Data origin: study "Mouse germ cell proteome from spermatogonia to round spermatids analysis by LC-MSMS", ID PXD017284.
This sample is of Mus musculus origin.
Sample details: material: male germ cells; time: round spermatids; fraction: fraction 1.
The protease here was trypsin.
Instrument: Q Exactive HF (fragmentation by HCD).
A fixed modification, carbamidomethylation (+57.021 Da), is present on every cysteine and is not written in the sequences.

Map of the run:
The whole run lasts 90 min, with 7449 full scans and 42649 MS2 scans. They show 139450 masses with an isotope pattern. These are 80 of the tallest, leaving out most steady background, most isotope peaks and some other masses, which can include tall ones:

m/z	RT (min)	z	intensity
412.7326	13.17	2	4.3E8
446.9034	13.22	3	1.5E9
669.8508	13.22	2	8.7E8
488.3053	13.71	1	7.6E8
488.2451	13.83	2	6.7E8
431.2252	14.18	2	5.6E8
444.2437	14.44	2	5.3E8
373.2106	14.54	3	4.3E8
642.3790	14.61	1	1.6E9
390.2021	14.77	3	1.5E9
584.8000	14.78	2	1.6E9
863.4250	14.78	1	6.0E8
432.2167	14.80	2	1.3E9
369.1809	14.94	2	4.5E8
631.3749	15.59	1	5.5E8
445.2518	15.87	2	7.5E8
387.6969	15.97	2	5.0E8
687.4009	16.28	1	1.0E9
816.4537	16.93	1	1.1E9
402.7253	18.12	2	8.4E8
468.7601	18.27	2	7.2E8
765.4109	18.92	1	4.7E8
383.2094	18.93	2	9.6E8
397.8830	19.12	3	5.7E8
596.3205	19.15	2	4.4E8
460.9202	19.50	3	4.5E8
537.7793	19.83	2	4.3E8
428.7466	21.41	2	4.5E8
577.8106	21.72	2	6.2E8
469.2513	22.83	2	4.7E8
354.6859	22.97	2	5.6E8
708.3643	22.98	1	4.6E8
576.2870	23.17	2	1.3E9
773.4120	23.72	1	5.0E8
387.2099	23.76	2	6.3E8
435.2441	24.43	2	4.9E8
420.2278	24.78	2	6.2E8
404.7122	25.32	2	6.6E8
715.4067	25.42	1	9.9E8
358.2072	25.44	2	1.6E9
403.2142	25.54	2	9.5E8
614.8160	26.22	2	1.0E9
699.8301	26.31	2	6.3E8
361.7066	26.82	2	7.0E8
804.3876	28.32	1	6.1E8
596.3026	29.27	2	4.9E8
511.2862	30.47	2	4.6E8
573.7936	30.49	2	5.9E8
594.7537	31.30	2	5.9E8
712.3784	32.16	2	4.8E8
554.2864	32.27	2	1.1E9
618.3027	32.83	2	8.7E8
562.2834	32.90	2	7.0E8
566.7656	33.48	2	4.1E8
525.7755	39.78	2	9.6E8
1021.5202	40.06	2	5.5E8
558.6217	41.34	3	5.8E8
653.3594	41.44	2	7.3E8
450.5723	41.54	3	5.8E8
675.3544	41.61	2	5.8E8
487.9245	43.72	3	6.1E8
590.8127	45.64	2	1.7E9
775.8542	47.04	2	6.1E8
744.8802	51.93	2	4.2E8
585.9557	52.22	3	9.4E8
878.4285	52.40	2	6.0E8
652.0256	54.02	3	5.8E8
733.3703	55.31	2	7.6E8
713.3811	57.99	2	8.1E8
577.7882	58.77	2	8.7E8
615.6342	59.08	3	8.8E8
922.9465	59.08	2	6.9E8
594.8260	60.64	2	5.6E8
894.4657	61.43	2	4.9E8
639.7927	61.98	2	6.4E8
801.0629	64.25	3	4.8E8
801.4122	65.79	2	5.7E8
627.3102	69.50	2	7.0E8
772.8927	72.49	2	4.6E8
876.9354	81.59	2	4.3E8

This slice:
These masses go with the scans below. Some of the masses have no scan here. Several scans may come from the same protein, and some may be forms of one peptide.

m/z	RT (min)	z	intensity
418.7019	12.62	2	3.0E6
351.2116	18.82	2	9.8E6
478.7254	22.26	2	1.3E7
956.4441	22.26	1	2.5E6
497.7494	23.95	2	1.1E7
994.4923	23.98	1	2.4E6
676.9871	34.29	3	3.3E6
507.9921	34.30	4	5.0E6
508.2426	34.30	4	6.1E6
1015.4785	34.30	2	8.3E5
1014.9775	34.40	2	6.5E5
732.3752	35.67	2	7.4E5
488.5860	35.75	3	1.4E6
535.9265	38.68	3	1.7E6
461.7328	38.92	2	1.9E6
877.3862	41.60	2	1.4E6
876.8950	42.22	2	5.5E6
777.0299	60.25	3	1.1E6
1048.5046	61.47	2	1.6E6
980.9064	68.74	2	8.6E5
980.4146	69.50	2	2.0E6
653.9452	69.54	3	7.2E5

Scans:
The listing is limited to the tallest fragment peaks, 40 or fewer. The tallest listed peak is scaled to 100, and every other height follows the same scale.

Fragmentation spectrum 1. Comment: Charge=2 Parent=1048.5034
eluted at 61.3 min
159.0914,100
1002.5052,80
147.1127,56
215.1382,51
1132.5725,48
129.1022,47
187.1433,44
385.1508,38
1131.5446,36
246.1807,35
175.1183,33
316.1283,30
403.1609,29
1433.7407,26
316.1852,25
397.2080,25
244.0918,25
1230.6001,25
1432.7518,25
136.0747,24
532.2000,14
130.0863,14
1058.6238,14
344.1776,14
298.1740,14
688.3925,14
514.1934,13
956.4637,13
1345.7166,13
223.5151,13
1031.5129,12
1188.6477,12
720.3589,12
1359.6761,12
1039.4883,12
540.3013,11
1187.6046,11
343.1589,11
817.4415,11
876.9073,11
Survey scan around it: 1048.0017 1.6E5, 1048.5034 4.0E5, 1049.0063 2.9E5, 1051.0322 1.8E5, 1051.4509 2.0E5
Ions assigned:
y_1 +K: 147.1127
y_2 +V: 246.1807
y_6: 688.3925
y_7 +E: 817.4415
y_9 +KL: 1058.6238
y_12 +SAE: 1345.7166
y_13 +S: 1432.7518
b_3 +ESW: 403.1609
b_4 +E: 532.2000
y_1-H2O: 129.1022
y_1-NH3: 130.0863
b_3-H2O: 385.1508
b_4-H2O: 514.1934
p-NH3++: 1039.4883
Imm-W: 159.0914
ID: ESWEMSSAEKLEQSNIVK at M+1, 0.99
Protein: Peptidyl-prolyl cis-trans isomerase FKBP4 (Fkbp4, P30416)

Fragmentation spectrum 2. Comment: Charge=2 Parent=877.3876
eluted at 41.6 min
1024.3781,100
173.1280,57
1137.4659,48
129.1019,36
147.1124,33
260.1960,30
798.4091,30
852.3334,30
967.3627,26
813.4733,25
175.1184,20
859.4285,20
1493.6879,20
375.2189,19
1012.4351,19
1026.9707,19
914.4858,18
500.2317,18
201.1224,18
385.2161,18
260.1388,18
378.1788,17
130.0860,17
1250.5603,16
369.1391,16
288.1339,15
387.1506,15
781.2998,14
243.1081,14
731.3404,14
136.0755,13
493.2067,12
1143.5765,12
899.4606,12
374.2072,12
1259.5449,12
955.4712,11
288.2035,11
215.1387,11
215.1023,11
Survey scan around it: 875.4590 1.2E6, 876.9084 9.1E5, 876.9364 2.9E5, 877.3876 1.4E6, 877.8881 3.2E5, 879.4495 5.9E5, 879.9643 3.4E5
Ions assigned:
y_1 +K: 147.1124
y_3 +CA: 378.1788
y_4 +D: 493.2067
y_6 +CQ: 781.2998
y_7 +A: 852.3334
y_8 +N(deam): 967.3627
y_9 +G: 1024.3781
y_10 +L: 1137.4659
y_11 +L: 1250.5603
b_2 +VD: 215.1023
y_1-H2O: 129.1019
y_1-NH3: 130.0860
y_2-NH3: 201.1224
b_10-H2O: 955.4712
internal-TL: 215.1387
ID: VDSTTLLGN(deam)ACQDCAK, 0.99
Protein: Protein FAM118A (Fam118a, Q91YN1)

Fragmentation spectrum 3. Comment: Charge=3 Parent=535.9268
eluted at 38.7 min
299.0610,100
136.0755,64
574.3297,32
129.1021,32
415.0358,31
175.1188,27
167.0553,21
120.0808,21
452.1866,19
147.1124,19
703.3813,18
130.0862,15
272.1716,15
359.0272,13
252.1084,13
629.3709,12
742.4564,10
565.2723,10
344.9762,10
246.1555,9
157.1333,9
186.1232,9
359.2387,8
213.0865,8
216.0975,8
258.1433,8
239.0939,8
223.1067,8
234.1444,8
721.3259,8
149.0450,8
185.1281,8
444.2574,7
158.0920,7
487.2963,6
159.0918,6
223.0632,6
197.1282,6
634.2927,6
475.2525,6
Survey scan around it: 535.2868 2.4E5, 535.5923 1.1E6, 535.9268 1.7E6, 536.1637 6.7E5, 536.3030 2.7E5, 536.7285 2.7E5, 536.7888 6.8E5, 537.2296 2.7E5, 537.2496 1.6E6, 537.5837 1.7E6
Ions assigned:
y_1 +R: 175.1188
y_2 +A: 246.1555
y_3 +I: 359.2387
y_4 +Q: 487.2963
y_5 +S: 574.3297
b_2 +HN: 252.1084
b_4 +AE: 452.1866
b_5 +L: 565.2723
y_1-NH3: 158.0920
b_6-H2O: 634.2927
b_7-H2O: 721.3259
Imm-Y: 136.0755
ID: HNAELSSYESQIAR at M+1, 0.99
Protein: Coiled-coil domain-containing protein 171 (Ccdc171, E9Q1U1)

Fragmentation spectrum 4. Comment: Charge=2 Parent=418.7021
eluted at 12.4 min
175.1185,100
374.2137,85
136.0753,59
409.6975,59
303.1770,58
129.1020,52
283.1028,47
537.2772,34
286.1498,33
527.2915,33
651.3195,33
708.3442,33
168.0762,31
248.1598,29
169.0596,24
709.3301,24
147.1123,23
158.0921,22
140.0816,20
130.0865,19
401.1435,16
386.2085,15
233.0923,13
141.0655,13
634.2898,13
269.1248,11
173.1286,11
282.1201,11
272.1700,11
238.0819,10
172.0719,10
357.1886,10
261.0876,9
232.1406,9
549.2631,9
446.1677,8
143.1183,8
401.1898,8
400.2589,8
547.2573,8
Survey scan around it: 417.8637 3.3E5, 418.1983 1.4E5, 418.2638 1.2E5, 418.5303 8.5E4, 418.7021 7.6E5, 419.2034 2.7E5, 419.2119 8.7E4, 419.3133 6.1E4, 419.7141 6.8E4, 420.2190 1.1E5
Ions assigned:
y_1 +R: 175.1185
y_2 +Q: 303.1770
y_3 +A: 374.2137
y_4 +Y: 537.2772
y_5 +N: 651.3195
y_6 +G: 708.3442
y_2-NH3: 286.1498
y_3-NH3: 357.1886
y_5-NH3: 634.2898
b_2-H2O: 168.0762
b_2-NH3: 169.0596
b_3-H2O: 282.1201
b_3-NH3: 283.1028
b_4-NH3: 446.1677
a_2: 158.0921
p-H2O++: 409.6975
internal-GN: 172.0719
Imm-Y: 136.0753
ID: QGNYAQR, 0.99
Protein: Histone H2A (H2ac1, Q8CGP4)

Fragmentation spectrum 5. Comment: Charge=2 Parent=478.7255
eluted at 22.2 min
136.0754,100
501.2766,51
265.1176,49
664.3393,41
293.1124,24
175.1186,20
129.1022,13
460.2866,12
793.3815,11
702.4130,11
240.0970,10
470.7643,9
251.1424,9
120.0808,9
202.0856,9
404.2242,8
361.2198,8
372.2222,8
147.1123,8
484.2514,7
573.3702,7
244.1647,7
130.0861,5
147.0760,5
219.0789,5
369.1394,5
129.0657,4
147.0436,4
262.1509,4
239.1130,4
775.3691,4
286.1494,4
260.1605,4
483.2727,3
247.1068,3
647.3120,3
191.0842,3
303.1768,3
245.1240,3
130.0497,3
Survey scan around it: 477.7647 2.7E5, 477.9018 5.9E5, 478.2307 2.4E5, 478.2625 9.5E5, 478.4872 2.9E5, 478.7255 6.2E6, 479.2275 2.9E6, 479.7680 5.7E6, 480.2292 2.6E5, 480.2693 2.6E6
Ions assigned:
y_1 +R: 175.1186
y_2 +Q: 303.1768
y_3 +T: 404.2242
y_4 +P: 501.2766
y_4++: 251.1424
y_5 +Y: 664.3393
y_6 +E: 793.3815
b_2 +YE: 293.1124
y_2-NH3: 286.1494
y_4-NH3: 484.2514
y_5-NH3: 647.3120
y_6-H2O: 775.3691
a_2: 265.1176
Imm-Y: 136.0754
ID: YEYPTQR, 0.99
Protein: Dynein axonemal assembly factor 10 (Dnaaf10, Q8BGF3)

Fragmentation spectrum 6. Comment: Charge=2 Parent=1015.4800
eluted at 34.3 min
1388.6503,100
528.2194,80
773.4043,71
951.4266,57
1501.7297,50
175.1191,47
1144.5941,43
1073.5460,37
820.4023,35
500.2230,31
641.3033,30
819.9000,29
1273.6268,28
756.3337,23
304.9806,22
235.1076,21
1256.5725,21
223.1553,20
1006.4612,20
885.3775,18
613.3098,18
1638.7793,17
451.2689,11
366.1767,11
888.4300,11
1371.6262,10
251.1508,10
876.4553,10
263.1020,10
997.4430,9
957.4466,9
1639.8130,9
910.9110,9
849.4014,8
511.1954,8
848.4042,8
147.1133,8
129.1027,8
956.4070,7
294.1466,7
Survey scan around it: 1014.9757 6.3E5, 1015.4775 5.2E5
Ions assigned:
y_1 +R: 175.1191
y_3 +YI: 451.2689
y_6 +QGH: 773.4043
y_7 +D: 888.4300
y_9 +GK: 1073.5460
y_10 +A: 1144.5941
y_11 +E: 1273.6268
y_12 +D: 1388.6503
y_13 +I: 1501.7297
y_14 +H: 1638.7793
y_14++: 819.9000
b_2 +DF: 263.1020
b_4 +QH: 528.2194
b_5 +I: 641.3033
b_6 +D: 756.3337
b_7 +E: 885.3775
b_8 +A: 956.4070
y_12-NH3: 1371.6262
b_4-NH3: 511.1954
a_2: 235.1076
a_4: 500.2230
a_5: 613.3098
p-NH3++: 1006.4612
internal-HI-CO: 223.1553
internal-HI: 251.1508
internal-HID: 366.1767
y_14++ iso1: 820.4023
ID: DFQHIDEAGKDQGHYIR at M+1, 0.99
Protein: ENTH domain containing 1 (Enthd1, E9Q1Z2)

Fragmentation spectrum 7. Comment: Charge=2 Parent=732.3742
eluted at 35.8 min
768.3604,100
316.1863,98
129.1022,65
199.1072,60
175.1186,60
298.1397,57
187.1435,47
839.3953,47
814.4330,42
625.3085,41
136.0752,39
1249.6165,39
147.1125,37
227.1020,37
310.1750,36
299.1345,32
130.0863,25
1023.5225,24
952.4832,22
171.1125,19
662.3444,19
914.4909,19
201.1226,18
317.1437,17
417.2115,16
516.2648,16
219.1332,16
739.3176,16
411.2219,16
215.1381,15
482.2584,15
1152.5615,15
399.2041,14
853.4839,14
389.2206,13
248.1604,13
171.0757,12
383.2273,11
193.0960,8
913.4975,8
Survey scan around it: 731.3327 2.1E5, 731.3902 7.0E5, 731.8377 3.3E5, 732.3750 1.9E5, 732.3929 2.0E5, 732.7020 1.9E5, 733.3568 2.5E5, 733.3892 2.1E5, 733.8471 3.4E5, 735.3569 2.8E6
Ions assigned:
y_1 +R: 175.1186
y_6: 768.3604
y_7 +A: 839.3953
y_8 +L: 952.4832
y_9 +A: 1023.5225
y_10 +E: 1152.5615
y_11 +P: 1249.6165
y_11++: 625.3085
b_2 +TL: 215.1381
a_2: 187.1435
internal-PEA: 298.1397
internal-LPEA: 411.2219
internal-PEALA: 482.2584
ID: TLPEALAPHETER, 0.99
Protein: NAD-dependent protein deacylase sirtuin-5, mitochondrial (Sirt5, Q8K2C6)

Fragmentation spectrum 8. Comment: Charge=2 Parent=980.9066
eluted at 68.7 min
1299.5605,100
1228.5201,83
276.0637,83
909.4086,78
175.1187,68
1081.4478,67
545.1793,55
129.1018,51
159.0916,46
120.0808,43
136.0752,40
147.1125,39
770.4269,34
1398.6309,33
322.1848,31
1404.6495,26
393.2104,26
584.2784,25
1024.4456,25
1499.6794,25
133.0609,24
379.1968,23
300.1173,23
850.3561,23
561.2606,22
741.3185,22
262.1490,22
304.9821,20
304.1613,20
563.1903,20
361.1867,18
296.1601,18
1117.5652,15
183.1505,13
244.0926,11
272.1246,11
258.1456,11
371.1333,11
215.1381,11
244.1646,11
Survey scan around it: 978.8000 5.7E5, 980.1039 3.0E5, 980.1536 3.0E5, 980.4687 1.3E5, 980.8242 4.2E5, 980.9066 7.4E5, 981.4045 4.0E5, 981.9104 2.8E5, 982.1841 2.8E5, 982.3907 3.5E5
Ions assigned:
y_1 +R: 175.1187
y_2 +E: 304.1613
y_4 +QE: 561.2606
y_7 +AYN: 909.4086
y_8 +N(deam): 1024.4456
y_9 +G: 1081.4478
y_10 +F: 1228.5201
y_11 +A: 1299.5605
y_12 +V: 1398.6309
y_13 +T: 1499.6794
b_2 +DC: 276.0637
b_4 +WT: 563.1903
b_4-H2O: 545.1793
internal-GN(deam)A: 244.0926
Imm-F: 120.0808
Imm-Y: 136.0752
Imm-W: 159.0916
ID: DCWTVAFGN(deam)AYNQEER, 0.95
Protein: Dynein axonemal assembly factor 10 (Dnaaf10, Q8BGF3)

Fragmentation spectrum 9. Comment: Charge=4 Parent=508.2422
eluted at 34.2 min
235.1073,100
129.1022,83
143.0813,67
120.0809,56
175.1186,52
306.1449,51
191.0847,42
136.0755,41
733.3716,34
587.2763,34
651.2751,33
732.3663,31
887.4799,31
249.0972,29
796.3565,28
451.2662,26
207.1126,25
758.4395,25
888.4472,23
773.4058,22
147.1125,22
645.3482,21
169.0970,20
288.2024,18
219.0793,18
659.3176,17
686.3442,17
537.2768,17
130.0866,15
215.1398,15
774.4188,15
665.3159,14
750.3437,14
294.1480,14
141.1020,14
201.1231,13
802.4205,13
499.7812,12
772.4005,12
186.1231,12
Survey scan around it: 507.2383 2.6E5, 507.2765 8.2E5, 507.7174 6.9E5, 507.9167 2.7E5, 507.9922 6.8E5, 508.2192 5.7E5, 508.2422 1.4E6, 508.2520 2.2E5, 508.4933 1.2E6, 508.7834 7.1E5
Ions assigned:
y_1 +R: 175.1186
y_2 +I: 288.2024
y_3 +Y: 451.2662
y_5 +GH: 645.3482
y_6 +Q: 773.4058
y_9++ +GKD: 537.2768
a_2: 235.1073
Imm-F: 120.0809
Imm-Y: 136.0755
ID: DFQHIDEAGKDQGHYIR at M+1, 0.90
Protein: ENTH domain containing 1 (Enthd1, E9Q1Z2)

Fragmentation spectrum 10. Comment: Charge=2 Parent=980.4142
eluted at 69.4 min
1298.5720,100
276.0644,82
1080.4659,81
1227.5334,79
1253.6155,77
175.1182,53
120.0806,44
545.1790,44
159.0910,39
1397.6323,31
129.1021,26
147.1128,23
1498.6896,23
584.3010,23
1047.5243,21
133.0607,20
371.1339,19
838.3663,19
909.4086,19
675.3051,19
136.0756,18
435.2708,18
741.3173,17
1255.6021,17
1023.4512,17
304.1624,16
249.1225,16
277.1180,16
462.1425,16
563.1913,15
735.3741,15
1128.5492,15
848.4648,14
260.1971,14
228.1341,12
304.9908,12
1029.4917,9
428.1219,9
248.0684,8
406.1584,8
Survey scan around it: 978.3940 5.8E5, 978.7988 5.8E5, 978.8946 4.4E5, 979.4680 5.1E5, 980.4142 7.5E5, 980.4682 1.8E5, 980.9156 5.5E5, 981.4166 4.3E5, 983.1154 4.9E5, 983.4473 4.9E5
Against scan 8, the neutral mass is about 0.98 Da lighter. Recurring here: scan 8's b_2, b_4, y_1, y_2 and y_7. Shifted by that mass: scan 8's y_8 to 1023.4512, y_9 to 1080.4659, y_10 to 1227.5334, y_11 to 1298.5720, y_12 to 1397.6323.
Ions assigned:
y_1 +R: 175.1182
y_2 +E: 304.1624
y_5 +NQE: 675.3051
y_6 +Y: 838.3663
y_7 +A: 909.4086
y_8 +N: 1023.4512
y_9 +G: 1080.4659
y_10 +F: 1227.5334
y_11 +A: 1298.5720
y_12 +V: 1397.6323
y_13 +T: 1498.6896
b_2 +DC: 276.0644
b_3 +W: 462.1425
b_4 +T: 563.1913
b_4-H2O: 545.1790
a_2: 248.0684
Imm-F: 120.0806
Imm-Y: 136.0756
Imm-W: 159.0910
ID: DCWTVAFGNAYNQEER, 0.99
Protein: Dynein axonemal assembly factor 10 (Dnaaf10, Q8BGF3)

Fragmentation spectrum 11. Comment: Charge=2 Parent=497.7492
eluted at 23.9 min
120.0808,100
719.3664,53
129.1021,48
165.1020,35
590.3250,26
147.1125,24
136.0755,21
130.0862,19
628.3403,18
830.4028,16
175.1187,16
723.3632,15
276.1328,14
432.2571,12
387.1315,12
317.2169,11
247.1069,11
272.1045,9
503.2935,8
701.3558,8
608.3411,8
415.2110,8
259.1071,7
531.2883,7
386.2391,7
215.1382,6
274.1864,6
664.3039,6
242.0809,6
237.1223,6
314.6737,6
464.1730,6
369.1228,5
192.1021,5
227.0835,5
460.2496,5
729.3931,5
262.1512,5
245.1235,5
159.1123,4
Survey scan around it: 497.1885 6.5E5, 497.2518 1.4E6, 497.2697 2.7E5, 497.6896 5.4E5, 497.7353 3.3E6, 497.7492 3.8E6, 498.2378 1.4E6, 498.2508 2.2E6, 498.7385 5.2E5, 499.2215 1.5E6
Ions assigned:
y_1 +R: 175.1187
y_2 +S: 262.1512
y_4 +GL: 432.2571
y_5 +A: 503.2935
y_6 +S: 590.3250
y_7 +E: 719.3664
b_2 +FQ: 276.1328
y_2-NH3: 245.1235
y_7-H2O: 701.3558
y_8-NH3: 830.4028
y_8-H2O++: 415.2110
b_2-NH3: 259.1071
Imm-F: 120.0808
ID: FQESAGLSR, 0.99
Protein: ENTH domain containing 1 (Enthd1, E9Q1Z2)

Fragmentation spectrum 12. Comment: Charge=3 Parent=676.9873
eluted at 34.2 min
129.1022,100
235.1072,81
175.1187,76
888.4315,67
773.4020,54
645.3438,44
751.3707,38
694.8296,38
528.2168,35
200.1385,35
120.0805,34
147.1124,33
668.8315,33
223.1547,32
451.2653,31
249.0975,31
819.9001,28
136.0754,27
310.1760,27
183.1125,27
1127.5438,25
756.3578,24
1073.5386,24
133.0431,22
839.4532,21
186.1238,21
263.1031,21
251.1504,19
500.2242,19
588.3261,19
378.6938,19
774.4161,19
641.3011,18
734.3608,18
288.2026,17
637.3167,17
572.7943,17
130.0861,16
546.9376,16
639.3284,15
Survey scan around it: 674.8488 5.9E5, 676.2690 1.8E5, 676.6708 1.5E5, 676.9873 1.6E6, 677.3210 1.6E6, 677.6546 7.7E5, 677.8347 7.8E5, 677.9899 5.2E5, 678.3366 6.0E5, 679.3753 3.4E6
Ions assigned:
y_1 +R: 175.1187
y_2 +I: 288.2026
y_3 +Y: 451.2653
y_4 +H: 588.3261
y_5 +G: 645.3438
y_6 +Q: 773.4020
y_7 +D: 888.4315
y_9 +GK: 1073.5386
y_10++ +A: 572.7943
y_11++ +E: 637.3167
y_12++ +D: 694.8296
y_13++ +I: 751.3707
y_14++ +H: 819.9001
y_14+++: 546.9376
b_2 +DF: 263.1031
b_4 +QH: 528.2168
b_5 +I: 641.3011
y_6-NH3++: 378.6938
a_2: 235.1072
a_4: 500.2242
internal-GK: 186.1238
internal-HI-CO: 223.1547
internal-HI: 251.1504
Imm-F: 120.0805
Imm-Y: 136.0754
ID: DFQHIDEAGKDQGHYIR, 0.99
Protein: ENTH domain containing 1 (Enthd1, E9Q1Z2)

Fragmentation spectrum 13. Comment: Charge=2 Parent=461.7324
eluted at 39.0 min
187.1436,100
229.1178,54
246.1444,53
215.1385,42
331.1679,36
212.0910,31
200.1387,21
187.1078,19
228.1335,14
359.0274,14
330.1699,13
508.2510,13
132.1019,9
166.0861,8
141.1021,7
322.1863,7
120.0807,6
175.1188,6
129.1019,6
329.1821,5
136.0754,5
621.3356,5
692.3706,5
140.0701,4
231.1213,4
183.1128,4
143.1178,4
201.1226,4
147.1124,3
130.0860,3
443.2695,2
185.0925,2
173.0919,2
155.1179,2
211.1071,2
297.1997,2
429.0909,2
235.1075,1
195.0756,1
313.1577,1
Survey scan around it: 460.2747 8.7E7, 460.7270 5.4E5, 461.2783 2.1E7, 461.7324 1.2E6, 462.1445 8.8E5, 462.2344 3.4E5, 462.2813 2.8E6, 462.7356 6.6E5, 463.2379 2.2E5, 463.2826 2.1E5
Ions assigned:
y_1 +R: 175.1188
y_2 +F: 322.1863
y_4 +GE: 508.2510
y_5 +L: 621.3356
y_6 +A: 692.3706
Imm-F: 120.0807
ID: ETALGEFR, 0.90
Protein: Coiled-coil domain-containing protein 171 (Ccdc171, E9Q1U1)

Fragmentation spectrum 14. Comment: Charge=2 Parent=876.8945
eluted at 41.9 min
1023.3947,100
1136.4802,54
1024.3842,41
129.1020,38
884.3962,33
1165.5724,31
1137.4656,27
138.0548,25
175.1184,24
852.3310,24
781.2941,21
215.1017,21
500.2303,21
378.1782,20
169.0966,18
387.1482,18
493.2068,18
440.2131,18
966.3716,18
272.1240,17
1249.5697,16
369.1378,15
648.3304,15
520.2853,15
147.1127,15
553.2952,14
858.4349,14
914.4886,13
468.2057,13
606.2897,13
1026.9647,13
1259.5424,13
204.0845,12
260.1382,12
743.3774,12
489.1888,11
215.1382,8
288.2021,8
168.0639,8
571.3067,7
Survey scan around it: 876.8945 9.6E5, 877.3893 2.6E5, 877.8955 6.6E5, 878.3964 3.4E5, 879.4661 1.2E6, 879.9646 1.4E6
Relative to scan 2, this peptide measures about 0.99 Da lighter. The peaks in common include scan 2's b_2, y_1, y_3, y_4, y_6 and y_7. Shifted by that mass: scan 2's y_8 to 966.3716, y_9 to 1023.3947, y_10 to 1136.4802, y_11 to 1249.5697.
Ions assigned:
y_1 +K: 147.1127
y_3 +CA: 378.1782
y_4 +D: 493.2068
y_6 +CQ: 781.2941
y_7 +A: 852.3310
y_8 +N: 966.3716
y_9 +G: 1023.3947
y_10 +L: 1136.4802
y_11 +L: 1249.5697
b_2 +VD: 215.1017
y_1-H2O: 129.1020
ID: VDSTTLLGNACQDCAK, 0.99
Protein: Protein FAM118A (Fam118a, Q91YN1)

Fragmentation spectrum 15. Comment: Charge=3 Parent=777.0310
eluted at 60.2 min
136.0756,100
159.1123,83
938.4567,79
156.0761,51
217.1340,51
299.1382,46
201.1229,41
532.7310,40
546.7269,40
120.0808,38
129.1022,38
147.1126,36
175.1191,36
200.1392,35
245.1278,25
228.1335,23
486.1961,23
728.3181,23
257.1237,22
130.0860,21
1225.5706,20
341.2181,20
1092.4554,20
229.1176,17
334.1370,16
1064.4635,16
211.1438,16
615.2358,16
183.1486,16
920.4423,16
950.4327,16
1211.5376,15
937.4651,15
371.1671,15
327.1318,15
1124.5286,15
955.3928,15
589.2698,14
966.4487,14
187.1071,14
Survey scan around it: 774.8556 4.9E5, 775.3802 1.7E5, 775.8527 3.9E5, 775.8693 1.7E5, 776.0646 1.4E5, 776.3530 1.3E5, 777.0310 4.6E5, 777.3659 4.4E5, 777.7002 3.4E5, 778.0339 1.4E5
Ions assigned:
y_1 +H: 156.0761
y_2 +T: 257.1237
y_3 +N: 371.1671
y_4 +N(deam): 486.1961
y_5 +E: 615.2358
y_6 +L: 728.3181
y_8 +PL: 938.4567
b_2 +SV: 187.1071
y_8-H2O: 920.4423
a_2: 159.1123
internal-FAD: 334.1370
Imm-F: 120.0808
ID: SVPFADGHTDNHLPLLEN(deam)NTH, 0.85
Protein: Endoplasmic reticulum-Golgi intermediate compartment protein 2 (Ergic2, Q9CR89)

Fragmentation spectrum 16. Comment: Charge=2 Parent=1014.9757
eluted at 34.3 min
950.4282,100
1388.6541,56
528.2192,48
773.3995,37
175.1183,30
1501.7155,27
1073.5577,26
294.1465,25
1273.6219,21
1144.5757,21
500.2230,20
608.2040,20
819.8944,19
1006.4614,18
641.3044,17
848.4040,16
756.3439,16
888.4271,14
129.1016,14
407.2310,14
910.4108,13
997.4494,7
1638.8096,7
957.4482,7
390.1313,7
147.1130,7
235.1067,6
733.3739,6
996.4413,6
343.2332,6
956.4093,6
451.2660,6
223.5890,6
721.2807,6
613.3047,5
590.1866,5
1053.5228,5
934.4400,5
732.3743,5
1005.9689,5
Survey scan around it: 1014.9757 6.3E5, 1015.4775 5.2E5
Same neutral mass as scan 12, at another charge and at about the same time. The peaks in common include scan 12's b_4, b_5, y_1, y_3, y_6, y_7, y_9 and y_14++.
Ions assigned:
y_1 +R: 175.1183
y_3 +YI: 451.2660
y_6 +QGH: 773.3995
y_7 +D: 888.4271
y_9 +GK: 1073.5577
y_10 +A: 1144.5757
y_11 +E: 1273.6219
y_12 +D: 1388.6541
y_13 +I: 1501.7155
y_14 +H: 1638.8096
y_14++: 819.8944
y_16++ +FQ: 957.4482
b_4: 528.2192
b_5 +I: 641.3044
b_6 +D: 756.3439
b_8 +EA: 956.4093
a_2: 235.1067
a_4: 500.2230
a_5: 613.3047
p-H2O++: 1005.9689
p-NH3++: 1006.4614
ID: DFQHIDEAGKDQGHYIR, 0.99
Protein: ENTH domain containing 1 (Enthd1, E9Q1Z2)

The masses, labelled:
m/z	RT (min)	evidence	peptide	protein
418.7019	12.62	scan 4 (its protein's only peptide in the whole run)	QGNYAQR	H2ac1 (rests on one peptide)
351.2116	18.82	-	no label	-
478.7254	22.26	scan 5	YEYPTQR	Dnaaf10
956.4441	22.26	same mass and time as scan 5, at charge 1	YEYPTQR	Dnaaf10
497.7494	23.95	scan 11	FQESAGLSR	Enthd1
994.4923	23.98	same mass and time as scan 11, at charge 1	FQESAGLSR	Enthd1
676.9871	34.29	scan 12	DFQHIDEAGKDQGHYIR	Enthd1
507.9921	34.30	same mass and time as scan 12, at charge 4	DFQHIDEAGKDQGHYIR	Enthd1
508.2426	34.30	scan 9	DFQHIDEAGKDQGHYIR at M+1	Enthd1
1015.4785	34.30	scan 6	DFQHIDEAGKDQGHYIR at M+1	Enthd1
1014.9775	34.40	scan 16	DFQHIDEAGKDQGHYIR	Enthd1
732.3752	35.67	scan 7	TLPEALAPHETER	Sirt5
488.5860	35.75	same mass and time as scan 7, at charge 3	TLPEALAPHETER	Sirt5
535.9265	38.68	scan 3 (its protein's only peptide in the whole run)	HNAELSSYESQIAR at M+1	Ccdc171 (rests on one peptide)
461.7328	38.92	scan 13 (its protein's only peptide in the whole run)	ETALGEFR	Ccdc171 (rests on one peptide)
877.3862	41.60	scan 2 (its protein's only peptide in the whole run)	VDSTTLLGN(deam)ACQDCAK	Fam118a (rests on one peptide)
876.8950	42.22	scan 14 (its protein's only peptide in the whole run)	VDSTTLLGNACQDCAK	Fam118a (rests on one peptide)
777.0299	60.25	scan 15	SVPFADGHTDNHLPLLEN(deam)NTH	Ergic2
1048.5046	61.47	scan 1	ESWEMSSAEKLEQSNIVK at M+1	Fkbp4
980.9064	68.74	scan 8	DCWTVAFGN(deam)AYNQEER	Dnaaf10
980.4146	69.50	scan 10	DCWTVAFGNAYNQEER	Dnaaf10
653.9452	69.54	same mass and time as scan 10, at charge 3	DCWTVAFGNAYNQEER	Dnaaf10

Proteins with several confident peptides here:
- Scans 3 and 13: 2 peptides of Coiled-coil domain-containing protein 171 (Ccdc171, E9Q1U1). These scans cover residues 58-71 and 202-209 of its 1324 residues.
- Scans 5, 8 and 10: 2 peptides of Dynein axonemal assembly factor 10 (Dnaaf10, Q8BGF3). These scans cover residues 166-181 and 289-295 of its 357 residues.
- Scans 6, 9, 11, 12 and 16: 2 peptides of ENTH domain containing 1 (Enthd1, E9Q1Z2). These scans cover residues 105-121 and 544-552 of its 618 residues.